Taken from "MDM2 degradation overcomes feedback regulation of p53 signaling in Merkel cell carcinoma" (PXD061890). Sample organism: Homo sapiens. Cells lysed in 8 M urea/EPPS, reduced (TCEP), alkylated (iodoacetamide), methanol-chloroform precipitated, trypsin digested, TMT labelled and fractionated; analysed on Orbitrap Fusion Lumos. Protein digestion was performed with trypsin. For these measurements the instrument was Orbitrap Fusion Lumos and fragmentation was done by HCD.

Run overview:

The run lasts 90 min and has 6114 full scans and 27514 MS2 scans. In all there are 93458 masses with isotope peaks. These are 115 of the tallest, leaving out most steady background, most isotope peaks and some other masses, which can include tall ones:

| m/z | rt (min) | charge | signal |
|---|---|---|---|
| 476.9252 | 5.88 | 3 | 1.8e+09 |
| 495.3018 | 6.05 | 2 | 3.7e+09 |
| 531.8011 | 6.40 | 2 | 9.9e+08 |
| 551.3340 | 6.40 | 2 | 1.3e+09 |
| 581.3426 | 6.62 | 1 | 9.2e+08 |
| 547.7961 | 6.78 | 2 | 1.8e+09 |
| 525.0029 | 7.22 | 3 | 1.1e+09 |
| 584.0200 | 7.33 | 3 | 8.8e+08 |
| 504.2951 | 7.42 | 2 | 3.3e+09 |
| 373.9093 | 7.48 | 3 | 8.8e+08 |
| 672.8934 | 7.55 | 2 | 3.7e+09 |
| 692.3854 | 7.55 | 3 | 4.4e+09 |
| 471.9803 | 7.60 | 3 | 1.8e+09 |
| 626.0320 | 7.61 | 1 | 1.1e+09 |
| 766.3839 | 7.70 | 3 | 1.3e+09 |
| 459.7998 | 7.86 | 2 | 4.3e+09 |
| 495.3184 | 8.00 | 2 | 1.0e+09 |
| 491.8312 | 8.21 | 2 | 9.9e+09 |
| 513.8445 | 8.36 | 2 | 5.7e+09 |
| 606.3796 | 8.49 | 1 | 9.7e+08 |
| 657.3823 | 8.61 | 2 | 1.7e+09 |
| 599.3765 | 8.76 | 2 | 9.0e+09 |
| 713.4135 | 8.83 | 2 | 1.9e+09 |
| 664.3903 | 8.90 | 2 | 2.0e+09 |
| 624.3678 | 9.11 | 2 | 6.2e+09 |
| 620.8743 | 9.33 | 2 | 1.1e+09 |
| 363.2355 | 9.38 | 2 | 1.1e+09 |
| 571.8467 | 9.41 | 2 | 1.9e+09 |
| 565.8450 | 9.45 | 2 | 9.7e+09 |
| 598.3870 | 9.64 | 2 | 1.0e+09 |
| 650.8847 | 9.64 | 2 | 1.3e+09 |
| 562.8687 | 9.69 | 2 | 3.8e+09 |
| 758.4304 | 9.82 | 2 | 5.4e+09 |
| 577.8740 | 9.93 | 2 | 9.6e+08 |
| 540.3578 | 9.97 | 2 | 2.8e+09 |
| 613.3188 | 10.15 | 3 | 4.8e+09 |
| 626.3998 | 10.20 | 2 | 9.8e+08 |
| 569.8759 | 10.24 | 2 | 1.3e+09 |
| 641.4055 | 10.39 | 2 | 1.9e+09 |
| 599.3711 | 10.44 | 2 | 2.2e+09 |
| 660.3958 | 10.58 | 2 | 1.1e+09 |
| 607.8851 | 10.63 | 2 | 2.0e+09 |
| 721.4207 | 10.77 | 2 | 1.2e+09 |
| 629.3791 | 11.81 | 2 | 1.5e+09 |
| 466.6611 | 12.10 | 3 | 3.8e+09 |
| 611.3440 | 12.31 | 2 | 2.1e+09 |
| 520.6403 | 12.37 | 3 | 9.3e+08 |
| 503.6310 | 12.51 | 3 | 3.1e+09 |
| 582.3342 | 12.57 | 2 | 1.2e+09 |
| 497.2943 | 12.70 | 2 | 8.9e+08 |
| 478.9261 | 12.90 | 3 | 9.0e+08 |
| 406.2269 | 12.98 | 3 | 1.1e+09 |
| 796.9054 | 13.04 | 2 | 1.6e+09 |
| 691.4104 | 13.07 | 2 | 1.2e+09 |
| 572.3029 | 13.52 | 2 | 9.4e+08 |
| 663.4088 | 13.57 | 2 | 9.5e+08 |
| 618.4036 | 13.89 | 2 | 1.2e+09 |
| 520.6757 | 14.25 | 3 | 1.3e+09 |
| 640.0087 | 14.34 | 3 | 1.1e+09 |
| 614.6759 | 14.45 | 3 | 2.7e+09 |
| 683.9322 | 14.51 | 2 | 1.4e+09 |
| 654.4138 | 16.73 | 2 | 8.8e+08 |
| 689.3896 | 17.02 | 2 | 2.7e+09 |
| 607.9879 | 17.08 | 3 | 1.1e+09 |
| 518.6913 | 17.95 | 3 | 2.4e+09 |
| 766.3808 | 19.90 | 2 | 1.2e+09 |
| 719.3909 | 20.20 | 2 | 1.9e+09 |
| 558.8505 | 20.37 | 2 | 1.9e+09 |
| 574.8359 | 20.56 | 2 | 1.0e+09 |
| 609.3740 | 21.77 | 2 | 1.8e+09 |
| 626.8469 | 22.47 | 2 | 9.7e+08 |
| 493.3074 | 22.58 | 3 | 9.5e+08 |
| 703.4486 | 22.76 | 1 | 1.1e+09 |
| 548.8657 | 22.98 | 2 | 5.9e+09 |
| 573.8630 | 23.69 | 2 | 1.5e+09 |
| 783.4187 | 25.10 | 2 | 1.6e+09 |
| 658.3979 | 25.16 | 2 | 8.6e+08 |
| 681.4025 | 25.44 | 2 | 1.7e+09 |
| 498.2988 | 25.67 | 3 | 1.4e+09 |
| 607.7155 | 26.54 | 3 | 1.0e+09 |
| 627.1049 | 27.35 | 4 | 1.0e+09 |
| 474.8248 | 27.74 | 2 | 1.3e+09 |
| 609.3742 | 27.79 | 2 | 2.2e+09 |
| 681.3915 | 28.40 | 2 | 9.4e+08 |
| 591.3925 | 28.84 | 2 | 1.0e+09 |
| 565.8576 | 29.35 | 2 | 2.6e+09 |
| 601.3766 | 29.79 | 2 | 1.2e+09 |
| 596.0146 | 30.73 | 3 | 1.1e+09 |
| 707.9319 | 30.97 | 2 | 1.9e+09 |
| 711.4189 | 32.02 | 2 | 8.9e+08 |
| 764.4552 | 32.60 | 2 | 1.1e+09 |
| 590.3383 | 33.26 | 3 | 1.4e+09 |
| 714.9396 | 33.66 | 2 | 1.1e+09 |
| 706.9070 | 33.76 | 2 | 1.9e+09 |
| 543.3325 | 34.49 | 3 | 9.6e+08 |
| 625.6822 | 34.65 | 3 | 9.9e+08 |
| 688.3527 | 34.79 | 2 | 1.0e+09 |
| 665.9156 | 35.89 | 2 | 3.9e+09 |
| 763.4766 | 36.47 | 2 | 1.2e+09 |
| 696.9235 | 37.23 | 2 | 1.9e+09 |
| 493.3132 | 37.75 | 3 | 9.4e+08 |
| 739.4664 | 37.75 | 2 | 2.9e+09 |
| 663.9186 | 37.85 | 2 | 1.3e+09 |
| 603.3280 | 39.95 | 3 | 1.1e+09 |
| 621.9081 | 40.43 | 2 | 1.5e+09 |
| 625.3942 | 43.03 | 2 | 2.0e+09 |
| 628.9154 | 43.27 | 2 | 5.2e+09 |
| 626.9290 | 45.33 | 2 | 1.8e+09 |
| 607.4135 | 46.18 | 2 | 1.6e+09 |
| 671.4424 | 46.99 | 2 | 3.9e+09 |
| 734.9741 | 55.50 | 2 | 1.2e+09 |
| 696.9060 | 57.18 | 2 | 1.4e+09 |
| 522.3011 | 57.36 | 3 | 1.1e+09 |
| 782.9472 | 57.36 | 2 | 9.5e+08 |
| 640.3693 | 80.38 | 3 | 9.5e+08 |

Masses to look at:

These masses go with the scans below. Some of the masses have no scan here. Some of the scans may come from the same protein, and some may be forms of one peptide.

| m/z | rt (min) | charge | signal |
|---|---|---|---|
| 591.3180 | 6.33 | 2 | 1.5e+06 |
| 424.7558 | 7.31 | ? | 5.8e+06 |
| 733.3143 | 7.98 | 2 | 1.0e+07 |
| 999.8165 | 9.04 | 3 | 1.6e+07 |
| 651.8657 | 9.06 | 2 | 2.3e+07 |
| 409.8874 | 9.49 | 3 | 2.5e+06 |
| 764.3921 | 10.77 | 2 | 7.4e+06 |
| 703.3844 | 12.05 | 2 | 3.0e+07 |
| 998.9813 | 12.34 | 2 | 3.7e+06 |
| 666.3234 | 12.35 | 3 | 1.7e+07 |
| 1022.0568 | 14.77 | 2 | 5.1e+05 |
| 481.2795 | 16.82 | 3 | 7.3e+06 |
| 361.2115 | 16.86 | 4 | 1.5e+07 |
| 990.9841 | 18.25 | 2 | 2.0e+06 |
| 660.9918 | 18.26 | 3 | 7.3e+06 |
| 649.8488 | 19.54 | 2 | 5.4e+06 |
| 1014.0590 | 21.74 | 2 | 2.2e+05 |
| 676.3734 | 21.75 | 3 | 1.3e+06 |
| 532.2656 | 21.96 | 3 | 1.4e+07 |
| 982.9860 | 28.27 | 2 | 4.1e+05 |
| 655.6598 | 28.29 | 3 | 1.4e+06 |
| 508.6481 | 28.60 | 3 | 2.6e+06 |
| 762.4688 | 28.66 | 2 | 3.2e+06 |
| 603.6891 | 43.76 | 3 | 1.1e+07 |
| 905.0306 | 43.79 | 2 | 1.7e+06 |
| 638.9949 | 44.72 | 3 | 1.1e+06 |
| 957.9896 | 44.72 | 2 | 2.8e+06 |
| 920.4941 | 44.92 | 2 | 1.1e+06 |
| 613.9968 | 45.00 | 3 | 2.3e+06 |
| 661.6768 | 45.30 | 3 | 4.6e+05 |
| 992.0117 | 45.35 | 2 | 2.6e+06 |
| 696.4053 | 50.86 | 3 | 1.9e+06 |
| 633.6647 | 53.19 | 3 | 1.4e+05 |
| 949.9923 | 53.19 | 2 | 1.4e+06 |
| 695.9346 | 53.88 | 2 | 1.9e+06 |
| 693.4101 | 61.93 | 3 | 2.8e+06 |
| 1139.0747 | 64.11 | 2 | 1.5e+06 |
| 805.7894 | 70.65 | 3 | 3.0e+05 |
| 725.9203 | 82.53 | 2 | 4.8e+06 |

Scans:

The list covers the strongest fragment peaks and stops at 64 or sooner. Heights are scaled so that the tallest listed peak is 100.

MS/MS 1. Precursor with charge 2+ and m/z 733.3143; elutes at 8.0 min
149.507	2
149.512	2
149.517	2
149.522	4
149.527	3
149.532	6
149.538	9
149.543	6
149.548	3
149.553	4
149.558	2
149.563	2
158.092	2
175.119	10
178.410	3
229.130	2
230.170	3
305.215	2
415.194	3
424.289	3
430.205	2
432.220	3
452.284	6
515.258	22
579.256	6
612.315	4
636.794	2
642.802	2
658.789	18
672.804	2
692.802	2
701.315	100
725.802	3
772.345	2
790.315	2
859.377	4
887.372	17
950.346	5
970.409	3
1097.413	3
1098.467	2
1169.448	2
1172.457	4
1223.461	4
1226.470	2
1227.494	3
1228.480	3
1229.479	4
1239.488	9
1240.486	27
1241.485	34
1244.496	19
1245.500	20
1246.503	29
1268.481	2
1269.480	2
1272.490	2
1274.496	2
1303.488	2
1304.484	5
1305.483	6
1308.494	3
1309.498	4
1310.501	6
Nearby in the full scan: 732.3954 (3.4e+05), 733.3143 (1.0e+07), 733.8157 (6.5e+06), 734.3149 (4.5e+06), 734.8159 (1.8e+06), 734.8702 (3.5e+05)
Leading candidate: (tmtpro)-FC(cam)C(cam)DM(ox)QER (prob. 0.85)
Annotation: 175.119 y1, 432.220 y3, 579.256 y4, 452.284 b1, 612.315 b2, 772.345 b3, 887.372 b4, 158.092 y1-NH3, 415.194 y3-NH3, 515.258 y4-CH4SO, 790.315 y6-CH4SO, 950.346 y7-CH4SO, 970.409 b5-CH4SO, 1098.467 b6-CH4SO, 424.289 a1, 859.377 a4, 701.315 parent-CH4SO++, 305.215 intact tag

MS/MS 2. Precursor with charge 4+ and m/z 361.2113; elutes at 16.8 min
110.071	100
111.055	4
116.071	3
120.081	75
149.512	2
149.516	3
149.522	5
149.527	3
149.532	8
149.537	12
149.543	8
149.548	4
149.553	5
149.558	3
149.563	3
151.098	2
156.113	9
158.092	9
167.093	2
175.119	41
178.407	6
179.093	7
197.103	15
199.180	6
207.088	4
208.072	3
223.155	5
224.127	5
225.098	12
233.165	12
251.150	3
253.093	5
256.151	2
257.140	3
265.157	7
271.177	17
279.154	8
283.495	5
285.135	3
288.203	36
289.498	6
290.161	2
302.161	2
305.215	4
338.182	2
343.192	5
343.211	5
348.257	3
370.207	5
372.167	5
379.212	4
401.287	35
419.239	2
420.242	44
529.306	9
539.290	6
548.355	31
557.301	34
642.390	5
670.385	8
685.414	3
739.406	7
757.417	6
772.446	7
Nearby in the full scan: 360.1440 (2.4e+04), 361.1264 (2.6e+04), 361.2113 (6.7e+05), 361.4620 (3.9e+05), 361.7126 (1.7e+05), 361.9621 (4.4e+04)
Leading candidate: (tmtpro)-DHISHFILR (prob. 0.99)
Annotation: 175.119 y1, 288.203 y2, 401.287 y3, 548.355 y4, 685.414 y5, 343.211 y5++, 772.446 y6, 420.242 b1, 557.301 b2, 279.154 b2++, 670.385 b3, 757.417 b4, 379.212 b4++, 158.092 y1-NH3, 271.177 y2-NH3, 539.290 b2-H2O, 739.406 b4-H2O, 370.207 b4-H2O++, 529.306 a2, 642.390 a3, 197.103 internal-SH-CO, 207.088 internal-SH-H2O, 223.155 internal-HI-CO, 225.098 internal-SH, 251.150 internal-HI, 257.140 internal-HF-CO, 285.135 internal-HF, 338.182 internal-HIS, 372.167 internal-SHF, 110.071 immonium H, 120.081 immonium F, 305.215 intact tag

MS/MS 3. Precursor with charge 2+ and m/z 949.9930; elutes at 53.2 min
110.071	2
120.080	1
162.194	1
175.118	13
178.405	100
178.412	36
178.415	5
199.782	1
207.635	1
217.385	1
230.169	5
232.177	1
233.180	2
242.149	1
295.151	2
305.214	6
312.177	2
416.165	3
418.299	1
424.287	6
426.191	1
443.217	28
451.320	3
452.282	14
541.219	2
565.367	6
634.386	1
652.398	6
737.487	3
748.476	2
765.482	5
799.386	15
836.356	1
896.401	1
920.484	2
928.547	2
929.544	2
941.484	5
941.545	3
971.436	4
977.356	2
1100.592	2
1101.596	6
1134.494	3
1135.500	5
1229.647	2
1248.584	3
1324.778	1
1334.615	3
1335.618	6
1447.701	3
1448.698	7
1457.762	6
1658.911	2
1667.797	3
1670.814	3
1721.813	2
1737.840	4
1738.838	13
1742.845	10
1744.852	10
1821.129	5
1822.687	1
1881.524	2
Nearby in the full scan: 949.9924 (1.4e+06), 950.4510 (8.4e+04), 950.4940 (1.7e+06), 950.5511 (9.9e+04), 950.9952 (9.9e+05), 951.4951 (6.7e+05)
Leading candidate: (tmtpro)-FLSLYGDQIDMHR (prob. 0.99)
Annotation: 175.118 y1, 312.177 y2, 443.217 y3, 799.386 y6, 971.436 y8, 1134.494 y9, 1334.615 y11, 1447.701 y12, 452.282 b1, 565.367 b2, 652.398 b3, 765.482 b4, 928.547 b5, 1100.592 b7, 295.151 y2-NH3, 426.191 y3-NH3, 541.219 y4-NH3, 896.401 y7-H2O, 634.386 b3-H2O, 424.287 a1, 737.487 a4, 941.484 parent-NH3++, 110.071 immonium H, 120.080 immonium F, 305.214 intact tag

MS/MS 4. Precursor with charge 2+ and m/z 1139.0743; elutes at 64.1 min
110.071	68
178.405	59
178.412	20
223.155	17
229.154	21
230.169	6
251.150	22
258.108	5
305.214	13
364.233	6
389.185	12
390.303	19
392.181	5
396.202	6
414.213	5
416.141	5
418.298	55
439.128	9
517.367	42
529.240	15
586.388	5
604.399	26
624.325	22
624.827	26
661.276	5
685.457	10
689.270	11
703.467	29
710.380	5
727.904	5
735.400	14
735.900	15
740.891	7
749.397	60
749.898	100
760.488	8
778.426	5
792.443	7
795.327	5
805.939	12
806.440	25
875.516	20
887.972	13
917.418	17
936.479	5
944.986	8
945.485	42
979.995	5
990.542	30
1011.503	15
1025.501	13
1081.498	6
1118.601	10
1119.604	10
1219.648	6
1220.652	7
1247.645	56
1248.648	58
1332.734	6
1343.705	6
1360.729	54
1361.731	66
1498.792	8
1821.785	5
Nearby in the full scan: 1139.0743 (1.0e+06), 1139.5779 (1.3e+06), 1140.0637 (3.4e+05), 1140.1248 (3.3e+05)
Leading candidate: (tmtpro)-IVSVGDDQEIHIYDC(cam)PI (prob. 0.99)
Annotation: 229.154 y2, 389.185 y3, 917.418 y7, 418.298 b1, 517.367 b2, 604.399 b3, 703.467 b4, 760.488 b5, 875.516 b6, 990.542 b7, 1118.601 b8, 1247.645 b9, 1360.729 b10, 749.397 b11++, 805.939 b12++, 944.986 b14++, 586.388 b3-H2O, 685.457 b4-H2O, 1343.705 b10-NH3, 936.479 b14-NH3++, 390.303 a1, 1219.648 a9, 1332.734 a10, 223.155 internal-IH-CO, 251.150 internal-IH, 258.108 internal-QE, 364.233 internal-IHI, 392.181 internal-IYD, 414.213 internal-HIY, 416.141 internal-GDDQ, 439.128 internal-YDC(cam), 529.240 internal-HIYD, 110.071 immonium H, 305.214 intact tag, 749.898 b11++ M+1, 1119.604 b8 M+1, 1220.652 a9 M+1, 1248.648 b9 M+1, 1361.731 b10 M+1

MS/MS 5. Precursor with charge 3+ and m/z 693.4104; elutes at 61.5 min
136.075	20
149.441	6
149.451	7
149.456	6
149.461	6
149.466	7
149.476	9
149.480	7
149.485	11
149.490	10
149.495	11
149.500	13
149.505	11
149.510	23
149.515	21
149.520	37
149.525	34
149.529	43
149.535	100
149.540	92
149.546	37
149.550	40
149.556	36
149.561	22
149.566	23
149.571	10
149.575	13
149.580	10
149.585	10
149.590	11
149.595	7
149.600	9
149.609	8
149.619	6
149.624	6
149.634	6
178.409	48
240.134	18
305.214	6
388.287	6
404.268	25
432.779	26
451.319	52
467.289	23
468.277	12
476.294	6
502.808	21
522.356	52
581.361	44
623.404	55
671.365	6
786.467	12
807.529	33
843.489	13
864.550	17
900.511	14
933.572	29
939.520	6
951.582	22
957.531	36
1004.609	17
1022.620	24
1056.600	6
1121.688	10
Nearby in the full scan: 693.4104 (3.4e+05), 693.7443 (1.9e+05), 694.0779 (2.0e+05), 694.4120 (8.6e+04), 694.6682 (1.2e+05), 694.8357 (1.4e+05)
Leading candidate: (tmtpro)-YLILGSAVGGGYTAK(tmtpro) (prob. 0.99)
Annotation: 451.319 y1, 522.356 y2, 623.404 y3, 786.467 y4, 843.489 y5, 900.511 y6, 957.531 y7, 1056.600 y8, 468.277 b1, 581.361 b2, 807.529 b4, 864.550 b5, 951.582 b6, 1022.620 b7, 1121.688 b8, 939.520 y7-H2O, 933.572 b6-H2O, 1004.609 b7-H2O, 136.075 immonium Y, 305.214 intact tag

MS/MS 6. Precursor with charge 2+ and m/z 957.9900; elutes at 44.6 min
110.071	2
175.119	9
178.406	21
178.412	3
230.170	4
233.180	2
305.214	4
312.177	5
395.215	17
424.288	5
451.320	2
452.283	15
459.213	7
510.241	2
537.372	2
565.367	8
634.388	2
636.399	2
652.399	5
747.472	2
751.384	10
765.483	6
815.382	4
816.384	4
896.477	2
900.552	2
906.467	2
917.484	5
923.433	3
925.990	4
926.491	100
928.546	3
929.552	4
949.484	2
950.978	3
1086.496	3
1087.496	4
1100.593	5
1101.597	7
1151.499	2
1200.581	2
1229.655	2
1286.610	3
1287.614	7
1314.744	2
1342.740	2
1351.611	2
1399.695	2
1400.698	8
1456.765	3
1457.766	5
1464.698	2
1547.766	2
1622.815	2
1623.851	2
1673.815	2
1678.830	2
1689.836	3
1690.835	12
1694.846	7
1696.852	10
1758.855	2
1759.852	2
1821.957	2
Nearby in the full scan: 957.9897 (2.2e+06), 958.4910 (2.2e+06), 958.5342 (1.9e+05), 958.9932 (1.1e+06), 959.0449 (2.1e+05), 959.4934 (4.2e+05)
Against scan 3, this peptide measures about 15.99 Da heavier. Shared peaks include scan 3's b1, b2, b3, b4, b5, b7, y1 and y2. Moved by the same mass: that scan's y3 to 459.213, y6 to 815.382.
Leading candidate: (tmtpro)-FLSLYGDQIDM(ox)HR (prob. 0.99)
Annotation: 175.119 y1, 312.177 y2, 459.213 y3, 815.382 y6, 452.283 b1, 565.367 b2, 652.399 b3, 765.483 b4, 928.546 b5, 1100.593 b7, 1456.765 b10, 395.215 y3-CH4SO, 510.241 y4-CH4SO, 751.384 y6-CH4SO, 923.433 y8-CH4SO, 1086.496 y9-CH4SO, 1286.610 y11-CH4SO, 1399.695 y12-CH4SO, 634.388 b3-H2O, 747.472 b4-H2O, 424.288 a1, 537.372 a2, 900.552 a5, 925.990 parent-CH4SO++, 949.484 parent-NH3++, 110.071 immonium H, 305.214 intact tag, 1087.496 y9-CH4SO M+1, 1101.597 b7 M+1, 1457.766 b10 M+1

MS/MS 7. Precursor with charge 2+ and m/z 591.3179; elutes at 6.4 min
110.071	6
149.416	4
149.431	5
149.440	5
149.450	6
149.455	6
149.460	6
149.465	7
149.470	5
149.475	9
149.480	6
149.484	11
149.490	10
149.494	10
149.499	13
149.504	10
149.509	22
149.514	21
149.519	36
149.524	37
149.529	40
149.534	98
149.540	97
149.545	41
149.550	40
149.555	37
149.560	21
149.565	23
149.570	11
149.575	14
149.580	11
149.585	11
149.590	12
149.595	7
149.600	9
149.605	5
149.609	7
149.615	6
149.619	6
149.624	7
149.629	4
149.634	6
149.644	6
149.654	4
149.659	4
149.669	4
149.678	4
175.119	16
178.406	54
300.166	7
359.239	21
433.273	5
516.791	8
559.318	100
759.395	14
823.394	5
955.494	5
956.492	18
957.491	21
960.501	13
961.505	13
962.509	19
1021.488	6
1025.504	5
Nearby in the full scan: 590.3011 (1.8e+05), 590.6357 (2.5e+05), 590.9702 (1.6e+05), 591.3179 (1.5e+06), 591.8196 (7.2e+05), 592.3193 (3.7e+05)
Leading candidate: (tmtpro)-QQM(ox)DLAR (prob. 0.90)
Annotation: 175.119 y1, 359.239 y3, 433.273 b1, 823.394 b4, 759.395 b4-CH4SO, 559.318 parent-CH4SO++

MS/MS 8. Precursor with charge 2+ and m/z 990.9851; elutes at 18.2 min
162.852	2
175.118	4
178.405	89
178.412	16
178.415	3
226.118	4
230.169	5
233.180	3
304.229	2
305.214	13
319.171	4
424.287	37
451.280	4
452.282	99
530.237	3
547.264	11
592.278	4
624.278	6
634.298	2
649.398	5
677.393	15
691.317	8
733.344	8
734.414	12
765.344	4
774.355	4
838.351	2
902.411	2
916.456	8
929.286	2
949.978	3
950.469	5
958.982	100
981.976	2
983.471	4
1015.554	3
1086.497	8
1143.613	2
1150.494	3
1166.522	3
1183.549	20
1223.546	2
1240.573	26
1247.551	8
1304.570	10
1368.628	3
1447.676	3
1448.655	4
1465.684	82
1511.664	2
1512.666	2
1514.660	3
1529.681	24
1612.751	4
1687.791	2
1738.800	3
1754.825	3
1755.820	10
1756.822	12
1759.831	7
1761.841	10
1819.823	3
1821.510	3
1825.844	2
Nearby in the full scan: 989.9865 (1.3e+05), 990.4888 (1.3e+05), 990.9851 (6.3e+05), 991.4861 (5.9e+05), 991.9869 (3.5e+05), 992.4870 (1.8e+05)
Leading candidate: (tmtpro)-FPQGPPSQM(ox)GSPMGSR (prob. 0.99)
Annotation: 175.118 y1, 319.171 y3, 547.264 y5, 634.298 y6, 691.317 y7, 838.351 y8, 1150.494 y11, 1247.551 y12, 624.278 y12++, 1304.570 y13, 1529.681 y15, 765.344 y15++, 452.282 b1, 677.393 b3, 734.414 b4, 1015.554 b7, 1143.613 b8, 530.237 y5-NH3, 774.355 y8-CH4SO, 902.411 y9-CH4SO, 1086.497 y11-CH4SO, 1183.549 y12-CH4SO, 592.278 y12-CH4SO++, 1240.573 y13-CH4SO, 1368.628 y14-CH4SO, 1465.684 y15-CH4SO, 1511.664 y15-H2O, 1512.666 y15-NH3, 733.344 y15-CH4SO++, 424.287 a1, 649.398 a3, 958.982 parent-CH4SO++, 981.976 parent-H2O++, 305.214 intact tag

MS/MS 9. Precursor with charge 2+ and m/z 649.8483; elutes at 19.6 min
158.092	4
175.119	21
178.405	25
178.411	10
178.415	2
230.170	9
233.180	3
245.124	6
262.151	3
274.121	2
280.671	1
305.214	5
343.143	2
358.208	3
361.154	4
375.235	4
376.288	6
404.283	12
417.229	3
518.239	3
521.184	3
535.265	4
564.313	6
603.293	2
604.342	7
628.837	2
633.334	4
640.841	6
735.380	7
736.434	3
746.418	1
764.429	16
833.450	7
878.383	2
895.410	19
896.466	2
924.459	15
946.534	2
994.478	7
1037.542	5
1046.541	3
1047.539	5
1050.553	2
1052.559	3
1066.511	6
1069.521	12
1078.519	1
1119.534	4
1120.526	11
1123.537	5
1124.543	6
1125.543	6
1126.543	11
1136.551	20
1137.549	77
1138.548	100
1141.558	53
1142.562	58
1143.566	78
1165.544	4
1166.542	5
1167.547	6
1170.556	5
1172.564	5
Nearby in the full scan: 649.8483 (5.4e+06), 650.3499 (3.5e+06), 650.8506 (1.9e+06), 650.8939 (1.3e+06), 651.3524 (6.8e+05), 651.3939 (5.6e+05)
Leading candidate: (tmtpro)-VC(cam)SIC(cam)LSR (prob. 0.99)
Annotation: 175.119 y1, 262.151 y2, 375.235 y3, 535.265 y4, 735.380 y6, 895.410 y7, 404.283 b1, 564.313 b2, 764.429 b4, 924.459 b5, 1037.542 b6, 158.092 y1-NH3, 245.124 y2-NH3, 358.208 y3-NH3, 518.239 y4-NH3, 878.383 y7-NH3, 633.334 b3-H2O, 746.418 b4-H2O, 376.288 a1, 736.434 a4, 896.466 a5, 640.841 parent-H2O++, 343.143 internal-C(cam)SI-H2O, 361.154 internal-C(cam)SI, 521.184 internal-C(cam)SIC(cam), 305.214 intact tag

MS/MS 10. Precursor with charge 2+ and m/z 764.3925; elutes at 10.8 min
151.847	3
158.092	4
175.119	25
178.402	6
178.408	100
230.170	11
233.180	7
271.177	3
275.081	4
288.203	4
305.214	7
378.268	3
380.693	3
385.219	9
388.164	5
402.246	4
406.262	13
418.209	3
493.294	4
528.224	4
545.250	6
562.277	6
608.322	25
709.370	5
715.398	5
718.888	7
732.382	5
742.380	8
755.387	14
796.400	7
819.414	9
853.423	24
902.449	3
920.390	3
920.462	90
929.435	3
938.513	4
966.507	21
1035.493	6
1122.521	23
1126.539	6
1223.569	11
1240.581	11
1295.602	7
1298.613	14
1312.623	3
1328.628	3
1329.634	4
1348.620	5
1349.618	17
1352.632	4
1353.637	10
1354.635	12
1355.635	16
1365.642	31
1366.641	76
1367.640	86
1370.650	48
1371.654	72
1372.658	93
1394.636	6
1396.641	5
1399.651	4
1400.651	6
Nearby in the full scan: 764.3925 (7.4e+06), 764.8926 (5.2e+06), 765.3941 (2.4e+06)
Leading candidate: (tmtpro)-TSDTSGIC(cam)NLR (prob. 0.99)
Annotation: 175.119 y1, 288.203 y2, 402.246 y3, 562.277 y4, 732.382 y6, 819.414 y7, 920.462 y8, 1035.493 y9, 1122.521 y10, 406.262 b1, 493.294 b2, 608.322 b3, 709.370 b4, 796.400 b5, 853.423 b6, 966.507 b7, 1126.539 b8, 1240.581 b9, 158.092 y1-NH3, 271.177 y2-NH3, 385.219 y3-NH3, 545.250 y4-NH3, 902.449 y8-H2O, 378.268 a1, 938.513 a7, 755.387 parent-H2O++, 388.164 internal-IC(cam)N, 305.214 intact tag

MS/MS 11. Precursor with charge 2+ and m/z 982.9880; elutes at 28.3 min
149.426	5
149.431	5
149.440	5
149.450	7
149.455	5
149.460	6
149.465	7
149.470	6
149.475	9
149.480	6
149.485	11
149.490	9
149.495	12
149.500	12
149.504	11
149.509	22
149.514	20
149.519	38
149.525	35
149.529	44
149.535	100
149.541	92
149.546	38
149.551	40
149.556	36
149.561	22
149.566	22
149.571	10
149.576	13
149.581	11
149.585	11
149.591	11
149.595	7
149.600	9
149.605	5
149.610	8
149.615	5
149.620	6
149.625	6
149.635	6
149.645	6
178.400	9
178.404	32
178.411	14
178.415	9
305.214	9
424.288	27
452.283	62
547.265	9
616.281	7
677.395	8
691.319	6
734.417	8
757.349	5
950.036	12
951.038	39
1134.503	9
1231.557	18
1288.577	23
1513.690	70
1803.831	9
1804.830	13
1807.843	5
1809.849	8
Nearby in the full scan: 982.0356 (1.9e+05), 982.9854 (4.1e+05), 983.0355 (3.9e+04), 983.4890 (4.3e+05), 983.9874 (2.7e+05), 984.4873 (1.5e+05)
Compared with scan 8, this peptide measures about 15.99 Da lighter. The peaks in common include scan 8's b1, b3, b4, y5 and y7. Shifted by that mass, divided by the ion's charge: scan 8's y11 to 1134.503, y12 to 1231.557, y12++ to 616.281, y13 to 1288.577, y15 to 1513.690.
Leading candidate: (tmtpro)-FPQGPPSQMGSPMGSR (prob. 0.90)
Annotation: 547.265 y5, 691.319 y7, 1134.503 y11, 1231.557 y12, 616.281 y12++, 1288.577 y13, 1513.690 y15, 757.349 y15++, 452.283 b1, 677.395 b3, 734.417 b4, 424.288 a1, 305.214 intact tag

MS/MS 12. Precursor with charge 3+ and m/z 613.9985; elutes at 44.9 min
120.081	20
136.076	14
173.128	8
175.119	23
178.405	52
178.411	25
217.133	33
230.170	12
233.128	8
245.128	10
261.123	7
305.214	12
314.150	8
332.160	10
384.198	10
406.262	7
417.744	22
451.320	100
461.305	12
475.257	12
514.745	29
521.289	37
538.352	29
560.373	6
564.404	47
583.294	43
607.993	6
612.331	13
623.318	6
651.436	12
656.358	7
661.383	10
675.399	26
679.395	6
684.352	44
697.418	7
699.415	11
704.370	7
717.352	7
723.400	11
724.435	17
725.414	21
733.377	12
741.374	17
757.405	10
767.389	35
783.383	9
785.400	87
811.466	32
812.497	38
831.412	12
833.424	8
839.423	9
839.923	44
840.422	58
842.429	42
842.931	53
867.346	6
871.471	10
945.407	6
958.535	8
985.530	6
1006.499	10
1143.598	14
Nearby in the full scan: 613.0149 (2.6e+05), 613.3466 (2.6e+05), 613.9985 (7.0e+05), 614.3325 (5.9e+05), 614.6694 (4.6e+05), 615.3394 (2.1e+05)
Leading candidate: (tmtpro)-TDYTPFSC(cam)LK(tmtpro) (prob. 0.99)
Annotation: 451.320 y1, 564.404 y2, 724.435 y3, 811.466 y4, 958.535 y5, 406.262 b1, 521.289 b2, 684.352 b3, 785.400 b4, 767.389 b4-H2O, 656.358 a3, 757.405 a4, 607.993 parent-H2O+++, 314.150 internal-PFS-H2O, 332.160 internal-PFS, 120.081 immonium F, 136.076 immonium Y, 305.214 intact tag

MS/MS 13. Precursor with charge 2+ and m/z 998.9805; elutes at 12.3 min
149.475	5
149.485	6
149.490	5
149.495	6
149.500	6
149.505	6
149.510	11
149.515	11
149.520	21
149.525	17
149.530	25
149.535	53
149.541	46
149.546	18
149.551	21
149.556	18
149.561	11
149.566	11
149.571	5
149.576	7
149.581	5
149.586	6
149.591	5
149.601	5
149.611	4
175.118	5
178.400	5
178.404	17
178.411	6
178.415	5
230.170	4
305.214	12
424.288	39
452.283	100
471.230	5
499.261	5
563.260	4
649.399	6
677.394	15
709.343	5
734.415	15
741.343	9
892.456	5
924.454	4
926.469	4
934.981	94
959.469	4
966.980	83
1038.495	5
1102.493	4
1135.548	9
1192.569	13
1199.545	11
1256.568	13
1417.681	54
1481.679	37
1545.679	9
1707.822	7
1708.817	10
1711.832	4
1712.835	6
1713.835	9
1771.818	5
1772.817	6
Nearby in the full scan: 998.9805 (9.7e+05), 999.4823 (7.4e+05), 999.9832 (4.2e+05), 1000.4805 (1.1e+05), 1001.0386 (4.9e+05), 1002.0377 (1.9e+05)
Compared with scan 8, this peptide measures about 15.99 Da heavier. Recurring here: scan 8's b1, b3, b4 and y1. Shifted by that mass: that scan's y5 to 563.260, y15 to 1545.679.
Leading candidate: (tmtpro)-FPQGPPSQM(ox)GSPM(ox)GSR (prob. 0.90)
Annotation: 175.118 y1, 563.260 y5, 1545.679 y15, 452.283 b1, 677.394 b3, 734.415 b4, 499.261 y5-CH4SO, 1102.493 y11-CH4SO, 1199.545 y12-CH4SO, 1256.568 y13-CH4SO, 1481.679 y15-CH4SO, 1417.681 b11-NH3, 424.288 a1, 649.399 a3, 966.980 parent-CH4SO++, 305.214 intact tag

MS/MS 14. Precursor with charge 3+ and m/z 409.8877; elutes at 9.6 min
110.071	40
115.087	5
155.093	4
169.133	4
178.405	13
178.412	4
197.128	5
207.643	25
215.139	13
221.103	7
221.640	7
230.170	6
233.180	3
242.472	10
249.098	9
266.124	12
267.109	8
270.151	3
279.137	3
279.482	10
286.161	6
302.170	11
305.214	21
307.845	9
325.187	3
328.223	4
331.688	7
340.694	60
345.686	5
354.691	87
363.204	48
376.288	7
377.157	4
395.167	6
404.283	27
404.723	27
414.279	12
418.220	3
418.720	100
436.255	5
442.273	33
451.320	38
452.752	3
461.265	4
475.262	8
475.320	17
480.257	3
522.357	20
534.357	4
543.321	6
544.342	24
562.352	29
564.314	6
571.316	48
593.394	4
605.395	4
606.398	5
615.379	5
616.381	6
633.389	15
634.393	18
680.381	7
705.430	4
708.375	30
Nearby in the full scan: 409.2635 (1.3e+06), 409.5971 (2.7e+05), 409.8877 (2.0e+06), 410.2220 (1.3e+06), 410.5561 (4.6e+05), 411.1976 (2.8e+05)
Leading candidate: (tmtpro)-HEHQLM(ox)L (prob. 0.85)
Annotation: 279.137 y2, 442.273 b1, 221.640 b1++, 571.316 b2, 286.161 b2++, 708.375 b3, 354.691 b3++, 418.720 b4++, 475.262 b5++, 215.139 y2-CH4SO, 328.223 y3-CH4SO, 345.686 b3-H2O++, 414.279 a1, 543.321 a2, 680.381 a3, 377.157 internal-EHQ-H2O, 395.167 internal-EHQ, 110.071 immonium H, 305.214 intact tag

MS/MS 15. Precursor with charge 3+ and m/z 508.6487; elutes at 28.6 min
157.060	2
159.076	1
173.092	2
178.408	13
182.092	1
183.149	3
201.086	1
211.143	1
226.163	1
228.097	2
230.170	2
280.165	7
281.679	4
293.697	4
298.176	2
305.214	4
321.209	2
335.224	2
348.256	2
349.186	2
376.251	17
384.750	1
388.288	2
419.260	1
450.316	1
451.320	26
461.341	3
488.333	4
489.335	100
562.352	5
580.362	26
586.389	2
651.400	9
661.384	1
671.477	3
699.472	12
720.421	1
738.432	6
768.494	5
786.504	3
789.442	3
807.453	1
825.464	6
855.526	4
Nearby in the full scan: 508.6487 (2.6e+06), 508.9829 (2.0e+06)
Leading candidate: (tmtpro)-ALPLSSAEK(tmtpro) (prob. 0.99)
Annotation: 451.320 y1, 226.163 y1++, 580.362 y2, 651.400 y3, 738.432 y4, 825.464 y5, 376.251 b1, 489.335 b2, 586.389 b3, 699.472 b4, 786.504 b5, 562.352 y2-H2O, 281.679 y2-H2O++, 720.421 y4-H2O, 807.453 y5-H2O, 768.494 b5-H2O, 855.526 b6-H2O, 348.256 a1, 461.341 a2, 671.477 a4, 159.076 internal-SA, 173.092 internal-AE-CO, 183.149 internal-LP-CO, 201.086 internal-AE, 211.143 internal-LP, 280.165 internal-PLS-H2O, 298.176 internal-PLS, 305.214 intact tag

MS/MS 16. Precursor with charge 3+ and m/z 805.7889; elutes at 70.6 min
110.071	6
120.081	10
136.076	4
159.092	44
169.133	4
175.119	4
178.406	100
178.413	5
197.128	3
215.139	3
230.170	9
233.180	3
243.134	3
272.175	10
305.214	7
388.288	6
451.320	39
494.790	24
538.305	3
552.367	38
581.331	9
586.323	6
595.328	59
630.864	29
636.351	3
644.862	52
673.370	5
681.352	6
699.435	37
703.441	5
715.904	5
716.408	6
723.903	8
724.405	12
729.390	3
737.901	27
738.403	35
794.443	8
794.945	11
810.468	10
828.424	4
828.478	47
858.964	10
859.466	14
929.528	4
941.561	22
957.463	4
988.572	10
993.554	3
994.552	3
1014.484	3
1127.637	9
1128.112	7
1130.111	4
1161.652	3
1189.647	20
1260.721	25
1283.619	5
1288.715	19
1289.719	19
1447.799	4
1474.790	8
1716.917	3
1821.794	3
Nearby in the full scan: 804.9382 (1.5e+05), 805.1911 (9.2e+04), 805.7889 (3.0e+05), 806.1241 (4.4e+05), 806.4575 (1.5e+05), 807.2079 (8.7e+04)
Leading candidate: (tmtpro)-RIEGLDSNVWIEFTK(tmtpro) (prob. 0.99)
Annotation: 451.320 y1, 552.367 y2, 699.435 y3, 828.478 y4, 941.561 y5, 1127.637 y6, 703.441 b3, 988.572 b6, 494.790 b6++, 538.305 b7++, 1189.647 b8, 595.328 b8++, 1288.715 b9, 644.862 b9++, 1474.790 b10, 737.901 b10++, 794.443 b11++, 1716.917 b12, 858.964 b12++, 810.468 y4-H2O, 586.323 b8-H2O++, 636.351 b9-NH3++, 729.390 b10-NH3++, 1161.652 a8, 1260.721 a9, 215.139 internal-IE-CO, 243.134 internal-IE, 120.081 immonium F, 159.092 immonium W, 305.214 intact tag, 738.403 b10++ M+1, 794.945 b11++ M+1, 859.466 b12++ M+1, 1289.719 b9 M+1

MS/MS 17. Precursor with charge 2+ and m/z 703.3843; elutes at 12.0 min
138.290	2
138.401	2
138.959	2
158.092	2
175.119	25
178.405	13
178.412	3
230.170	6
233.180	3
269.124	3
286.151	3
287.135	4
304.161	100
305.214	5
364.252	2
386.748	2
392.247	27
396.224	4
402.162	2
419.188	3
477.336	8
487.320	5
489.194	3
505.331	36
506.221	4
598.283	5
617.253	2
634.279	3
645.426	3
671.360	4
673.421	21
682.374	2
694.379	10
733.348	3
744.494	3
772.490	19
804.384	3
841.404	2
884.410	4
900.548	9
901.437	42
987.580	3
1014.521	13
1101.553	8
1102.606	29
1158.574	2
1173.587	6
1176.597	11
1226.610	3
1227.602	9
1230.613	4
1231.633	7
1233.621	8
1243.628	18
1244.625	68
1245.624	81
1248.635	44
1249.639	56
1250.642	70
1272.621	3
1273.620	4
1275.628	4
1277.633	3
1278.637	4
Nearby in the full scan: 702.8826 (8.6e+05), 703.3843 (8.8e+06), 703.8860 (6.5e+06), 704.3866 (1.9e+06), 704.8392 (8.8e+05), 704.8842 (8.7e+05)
Leading candidate: (tmtpro)-SLPAVQSDER (prob. 0.99)
Annotation: 175.119 y1, 304.161 y2, 419.188 y3, 506.221 y4, 634.279 y5, 733.348 y6, 804.384 y7, 901.437 y8, 1014.521 y9, 392.247 b1, 505.331 b2, 673.421 b4, 772.490 b5, 900.548 b6, 987.580 b7, 1102.606 b8, 158.092 y1-NH3, 286.151 y2-H2O, 287.135 y2-NH3, 402.162 y3-NH3, 489.194 y4-NH3, 617.253 y5-NH3, 884.410 y8-NH3, 487.320 b2-H2O, 364.252 a1, 477.336 a2, 645.426 a4, 744.494 a5, 694.379 parent-H2O++, 396.224 internal-PAVQ, 598.283 internal-PAVQSD, 305.214 intact tag

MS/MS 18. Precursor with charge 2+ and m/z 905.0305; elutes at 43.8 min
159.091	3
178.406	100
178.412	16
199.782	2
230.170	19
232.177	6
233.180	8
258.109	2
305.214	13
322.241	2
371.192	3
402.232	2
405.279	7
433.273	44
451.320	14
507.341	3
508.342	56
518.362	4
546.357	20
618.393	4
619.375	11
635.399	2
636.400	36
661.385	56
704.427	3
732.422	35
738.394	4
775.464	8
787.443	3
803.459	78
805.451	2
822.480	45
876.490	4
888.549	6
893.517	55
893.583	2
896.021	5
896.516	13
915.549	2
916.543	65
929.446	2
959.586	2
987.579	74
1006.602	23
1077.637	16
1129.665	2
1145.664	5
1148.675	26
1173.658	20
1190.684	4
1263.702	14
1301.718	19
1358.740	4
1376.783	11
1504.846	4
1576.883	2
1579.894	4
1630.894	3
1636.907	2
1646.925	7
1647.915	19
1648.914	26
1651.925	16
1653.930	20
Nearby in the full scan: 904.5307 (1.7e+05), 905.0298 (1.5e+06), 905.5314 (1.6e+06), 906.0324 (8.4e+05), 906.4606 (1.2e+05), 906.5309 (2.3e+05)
Leading candidate: (tmtpro)-QLDAAIAWQGK(tmtpro) (prob. 0.99)
Annotation: 451.320 y1, 508.342 y2, 636.400 y3, 822.480 y4, 893.517 y5, 1006.602 y6, 1077.637 y7, 1148.675 y8, 1263.702 y9, 1376.783 y10, 433.273 b1, 546.357 b2, 661.385 b3, 732.422 b4, 803.459 b5, 916.543 b6, 987.579 b7, 1173.658 b8, 1301.718 b9, 1358.740 b10, 618.393 y3-H2O, 619.375 y3-NH3, 805.451 y4-NH3, 876.490 y5-NH3, 405.279 a1, 518.362 a2, 704.427 a4, 775.464 a5, 888.549 a6, 959.586 a7, 1145.664 a8, 896.021 parent-H2O++, 896.516 parent-NH3++, 258.109 internal-DAA, 371.192 internal-LDAA, 159.091 immonium W, 305.214 intact tag

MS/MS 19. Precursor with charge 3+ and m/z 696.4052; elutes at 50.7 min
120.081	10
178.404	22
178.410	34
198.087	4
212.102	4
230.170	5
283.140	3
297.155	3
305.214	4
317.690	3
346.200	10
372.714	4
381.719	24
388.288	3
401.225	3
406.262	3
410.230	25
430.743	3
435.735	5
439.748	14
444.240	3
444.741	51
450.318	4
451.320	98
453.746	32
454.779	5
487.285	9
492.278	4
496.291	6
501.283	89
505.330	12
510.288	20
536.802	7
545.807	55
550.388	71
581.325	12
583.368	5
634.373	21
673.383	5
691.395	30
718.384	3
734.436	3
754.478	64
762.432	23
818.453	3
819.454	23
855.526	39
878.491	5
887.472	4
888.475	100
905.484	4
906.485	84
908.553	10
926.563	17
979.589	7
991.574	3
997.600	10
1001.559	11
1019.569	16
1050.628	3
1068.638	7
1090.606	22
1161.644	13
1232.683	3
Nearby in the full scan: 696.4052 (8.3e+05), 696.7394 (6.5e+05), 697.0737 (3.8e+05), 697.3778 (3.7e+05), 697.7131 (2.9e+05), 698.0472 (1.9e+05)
Leading candidate: (tmtpro)-TVEGAGSIAAATGFVK(tmtpro) (prob. 0.99)
Annotation: 451.320 y1, 550.388 y2, 754.478 y4, 855.526 y5, 926.563 y6, 997.600 y7, 1068.638 y8, 406.262 b1, 505.330 b2, 634.373 b3, 691.395 b4, 762.432 b5, 819.454 b6, 906.485 b7, 1019.569 b8, 1090.606 b9, 1161.644 b10, 1232.683 b11, 908.553 y6-H2O, 454.779 y6-H2O++, 979.589 y7-H2O, 1050.628 y8-H2O, 673.383 b4-H2O, 888.475 b7-H2O, 1001.559 b8-H2O, 734.436 a5, 878.491 a7, 991.574 a8, 120.081 immonium F, 305.214 intact tag

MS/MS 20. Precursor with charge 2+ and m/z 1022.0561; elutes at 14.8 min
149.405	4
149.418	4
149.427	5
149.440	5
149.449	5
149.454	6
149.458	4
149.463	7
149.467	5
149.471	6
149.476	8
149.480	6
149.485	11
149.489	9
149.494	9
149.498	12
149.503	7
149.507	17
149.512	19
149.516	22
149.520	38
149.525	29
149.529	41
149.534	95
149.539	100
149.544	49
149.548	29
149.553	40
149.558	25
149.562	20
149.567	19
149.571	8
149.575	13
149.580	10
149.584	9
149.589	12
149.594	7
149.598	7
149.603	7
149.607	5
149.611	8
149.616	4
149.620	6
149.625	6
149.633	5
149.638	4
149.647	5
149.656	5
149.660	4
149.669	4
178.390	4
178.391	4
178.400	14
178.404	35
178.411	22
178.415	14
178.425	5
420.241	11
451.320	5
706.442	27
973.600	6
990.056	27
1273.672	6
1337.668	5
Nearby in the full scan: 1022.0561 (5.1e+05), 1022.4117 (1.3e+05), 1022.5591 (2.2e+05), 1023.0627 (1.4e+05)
Leading candidate: (tmtpro)-TNSM(ox)GSATGPLPGTK(tmtpro) (prob. 0.60)
Annotation: 451.320 y1, 706.442 y4, 973.600 y7, 1337.668 b11, 1273.672 b11-CH4SO, 990.056 parent-CH4SO++

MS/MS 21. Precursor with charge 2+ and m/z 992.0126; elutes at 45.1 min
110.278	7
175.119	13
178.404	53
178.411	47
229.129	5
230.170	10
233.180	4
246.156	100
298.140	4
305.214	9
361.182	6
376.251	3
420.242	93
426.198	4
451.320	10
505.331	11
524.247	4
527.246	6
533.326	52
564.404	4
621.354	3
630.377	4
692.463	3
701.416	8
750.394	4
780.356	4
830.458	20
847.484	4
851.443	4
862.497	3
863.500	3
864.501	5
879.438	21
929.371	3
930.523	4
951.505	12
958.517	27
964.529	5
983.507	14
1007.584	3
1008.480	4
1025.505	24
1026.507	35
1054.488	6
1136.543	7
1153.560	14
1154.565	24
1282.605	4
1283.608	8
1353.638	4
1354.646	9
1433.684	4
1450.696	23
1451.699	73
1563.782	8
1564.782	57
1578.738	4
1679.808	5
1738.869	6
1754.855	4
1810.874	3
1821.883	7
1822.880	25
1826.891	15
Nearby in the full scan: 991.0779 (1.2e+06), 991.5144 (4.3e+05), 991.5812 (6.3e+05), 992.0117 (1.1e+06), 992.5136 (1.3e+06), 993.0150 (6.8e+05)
Leading candidate: (tmtpro)-DLPAEQPGSFLYDAR (prob. 0.99)
Annotation: 175.119 y1, 246.156 y2, 361.182 y3, 524.247 y4, 1025.505 y9, 1153.560 y10, 1282.605 y11, 1353.638 y12, 1450.696 y13, 1563.782 y14, 420.242 b1, 533.326 b2, 630.377 b3, 701.416 b4, 830.458 b5, 958.517 b6, 229.129 y2-NH3, 1008.480 y9-NH3, 1136.543 y10-NH3, 505.331 a2, 930.523 a6, 298.140 internal-PAE, 426.198 internal-PAEQ, 305.214 intact tag

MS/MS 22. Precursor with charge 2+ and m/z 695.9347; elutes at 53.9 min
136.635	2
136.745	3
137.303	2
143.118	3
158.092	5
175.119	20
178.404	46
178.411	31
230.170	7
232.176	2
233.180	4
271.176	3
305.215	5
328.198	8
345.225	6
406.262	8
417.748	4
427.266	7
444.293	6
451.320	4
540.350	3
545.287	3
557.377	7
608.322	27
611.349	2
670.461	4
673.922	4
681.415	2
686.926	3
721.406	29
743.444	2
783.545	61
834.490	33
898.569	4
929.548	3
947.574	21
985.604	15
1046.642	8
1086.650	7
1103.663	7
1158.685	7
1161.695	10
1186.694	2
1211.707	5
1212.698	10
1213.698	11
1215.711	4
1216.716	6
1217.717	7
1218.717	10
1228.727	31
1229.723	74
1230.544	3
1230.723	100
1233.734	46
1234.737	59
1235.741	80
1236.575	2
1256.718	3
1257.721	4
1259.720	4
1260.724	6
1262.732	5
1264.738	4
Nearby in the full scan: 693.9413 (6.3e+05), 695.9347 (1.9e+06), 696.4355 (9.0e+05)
Leading candidate: (tmtpro)-TSDIILVGLR (prob. 0.99)
Annotation: 175.119 y1, 345.225 y3, 444.293 y4, 557.377 y5, 670.461 y6, 783.545 y7, 898.569 y8, 985.604 y9, 406.262 b1, 608.322 b3, 721.406 b4, 834.490 b5, 947.574 b6, 1046.642 b7, 1103.663 b8, 158.092 y1-NH3, 271.176 y2-NH3, 328.198 y3-NH3, 427.266 y4-NH3, 540.350 y5-NH3, 686.926 parent-H2O++, 305.215 intact tag

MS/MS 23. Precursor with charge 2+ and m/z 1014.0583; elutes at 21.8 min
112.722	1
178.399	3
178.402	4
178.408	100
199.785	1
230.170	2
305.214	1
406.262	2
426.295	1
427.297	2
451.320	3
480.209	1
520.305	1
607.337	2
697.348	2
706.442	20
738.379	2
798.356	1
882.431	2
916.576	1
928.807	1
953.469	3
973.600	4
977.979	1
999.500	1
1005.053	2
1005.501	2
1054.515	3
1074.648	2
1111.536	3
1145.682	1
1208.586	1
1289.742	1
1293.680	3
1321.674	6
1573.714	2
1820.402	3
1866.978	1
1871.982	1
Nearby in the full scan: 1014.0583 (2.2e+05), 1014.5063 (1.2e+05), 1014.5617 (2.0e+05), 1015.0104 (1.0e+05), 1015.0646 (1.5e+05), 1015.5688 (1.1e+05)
Leading candidate: (tmtpro)-TNSMGSATGPLPGTK(tmtpro) (prob. 0.99)
Annotation: 451.320 y1, 706.442 y4, 916.576 y6, 973.600 y7, 1074.648 y8, 1145.682 y9, 1289.742 y11, 406.262 b1, 520.305 b2, 607.337 b3, 738.379 b4, 882.431 b6, 953.469 b7, 1054.515 b8, 1111.536 b9, 1208.586 b10, 1321.674 b11, 1293.680 a11, 1005.053 parent-H2O++, 305.214 intact tag

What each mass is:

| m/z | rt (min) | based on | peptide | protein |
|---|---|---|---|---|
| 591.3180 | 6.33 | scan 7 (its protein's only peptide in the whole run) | (tmtpro)-QQM(ox)DLAR | SOX6 (rests on one peptide) |
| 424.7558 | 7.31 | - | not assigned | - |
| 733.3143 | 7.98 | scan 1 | (tmtpro)-FC(cam)C(cam)DM(ox)QER | ISOC1 |
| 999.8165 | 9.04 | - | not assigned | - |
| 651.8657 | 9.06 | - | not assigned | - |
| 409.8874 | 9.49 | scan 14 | (tmtpro)-HEHQLM(ox)L | PSPC1 |
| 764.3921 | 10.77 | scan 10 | (tmtpro)-TSDTSGIC(cam)NLR | SEMA4C |
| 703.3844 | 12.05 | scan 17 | (tmtpro)-SLPAVQSDER | PRIM2 |
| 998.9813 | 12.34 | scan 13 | (tmtpro)-FPQGPPSQM(ox)GSPM(ox)GSR | PSPC1 |
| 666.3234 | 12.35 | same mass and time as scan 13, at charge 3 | (tmtpro)-FPQGPPSQM(ox)GSPM(ox)GSR | PSPC1 |
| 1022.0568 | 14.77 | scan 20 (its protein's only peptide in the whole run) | (tmtpro)-TNSM(ox)GSATGPLPGTK(tmtpro) (uncertain) | ZNF609, if the peptide is right (rests on one peptide) |
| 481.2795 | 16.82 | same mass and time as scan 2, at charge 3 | (tmtpro)-DHISHFILR | PRIM2 |
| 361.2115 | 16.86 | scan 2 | (tmtpro)-DHISHFILR | PRIM2 |
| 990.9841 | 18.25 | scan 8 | (tmtpro)-FPQGPPSQM(ox)GSPMGSR | PSPC1 |
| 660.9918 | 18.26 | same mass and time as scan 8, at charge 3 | (tmtpro)-FPQGPPSQM(ox)GSPMGSR | PSPC1 |
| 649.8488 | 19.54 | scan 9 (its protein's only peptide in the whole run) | (tmtpro)-VC(cam)SIC(cam)LSR | CDC7 (rests on one peptide) |
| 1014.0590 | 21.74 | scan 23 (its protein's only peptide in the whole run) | (tmtpro)-TNSMGSATGPLPGTK(tmtpro) | ZNF609 (rests on one peptide) |
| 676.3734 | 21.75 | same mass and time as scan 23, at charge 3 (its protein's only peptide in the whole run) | (tmtpro)-TNSMGSATGPLPGTK(tmtpro) | ZNF609 (rests on one peptide) |
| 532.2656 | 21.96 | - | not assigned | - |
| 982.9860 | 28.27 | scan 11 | (tmtpro)-FPQGPPSQMGSPMGSR | PSPC1 |
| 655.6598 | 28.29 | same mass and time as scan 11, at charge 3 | (tmtpro)-FPQGPPSQMGSPMGSR | PSPC1 |
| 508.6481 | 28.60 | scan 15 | (tmtpro)-ALPLSSAEK(tmtpro) | DICER1 |
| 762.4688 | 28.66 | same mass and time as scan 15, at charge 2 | (tmtpro)-ALPLSSAEK(tmtpro) | DICER1 |
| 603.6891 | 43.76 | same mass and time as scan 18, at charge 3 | (tmtpro)-QLDAAIAWQGK(tmtpro) | MSTO1 |
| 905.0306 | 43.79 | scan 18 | (tmtpro)-QLDAAIAWQGK(tmtpro) | MSTO1 |
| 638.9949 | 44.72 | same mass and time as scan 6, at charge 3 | (tmtpro)-FLSLYGDQIDM(ox)HR | ISOC1 |
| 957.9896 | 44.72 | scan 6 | (tmtpro)-FLSLYGDQIDM(ox)HR | ISOC1 |
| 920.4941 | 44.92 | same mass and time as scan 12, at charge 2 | (tmtpro)-TDYTPFSC(cam)LK(tmtpro) | PRIM2 |
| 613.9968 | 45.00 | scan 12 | (tmtpro)-TDYTPFSC(cam)LK(tmtpro) | PRIM2 |
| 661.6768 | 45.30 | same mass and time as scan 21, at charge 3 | (tmtpro)-DLPAEQPGSFLYDAR | SEMA4C |
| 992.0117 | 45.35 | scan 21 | (tmtpro)-DLPAEQPGSFLYDAR | SEMA4C |
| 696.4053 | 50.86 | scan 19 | (tmtpro)-TVEGAGSIAAATGFVK(tmtpro) | SNCA |
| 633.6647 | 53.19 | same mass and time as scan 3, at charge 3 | (tmtpro)-FLSLYGDQIDMHR | ISOC1 |
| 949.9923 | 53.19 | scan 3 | (tmtpro)-FLSLYGDQIDMHR | ISOC1 |
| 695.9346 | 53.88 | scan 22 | (tmtpro)-TSDIILVGLR | EIF1AY (or a close relative) |
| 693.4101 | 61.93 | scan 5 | (tmtpro)-YLILGSAVGGGYTAK(tmtpro) | OPA1 |
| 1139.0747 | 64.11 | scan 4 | (tmtpro)-IVSVGDDQEIHIYDC(cam)PI | SKIC8 |
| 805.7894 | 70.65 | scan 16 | (tmtpro)-RIEGLDSNVWIEFTK(tmtpro) | KYAT3 |
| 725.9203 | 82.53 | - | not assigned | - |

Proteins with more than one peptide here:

- Scans 1, 3 and 6: 2 peptides of Isochorismatase domain-containing protein 1 (ISOC1, Q96CN7). These scans cover residues 54-66 and 118-125 of its 298 residues.
- Scans 2, 12 and 17: 3 peptides of DNA primase large subunit (PRIM2, P49643). These scans cover residues 99-107, 236-245 and 360-369 of its 509 residues.
- Scans 8, 11, 13 and 14: 2 peptides of Paraspeckle component 1 (PSPC1, Q8WXF1). These scans cover residues 313-319 and 467-482 of its 523 residues.
- Scans 10 and 21: 2 peptides of Semaphorin-4C (SEMA4C, Q9C0C4). These scans cover residues 543-553 and 594-608 of its 833 residues.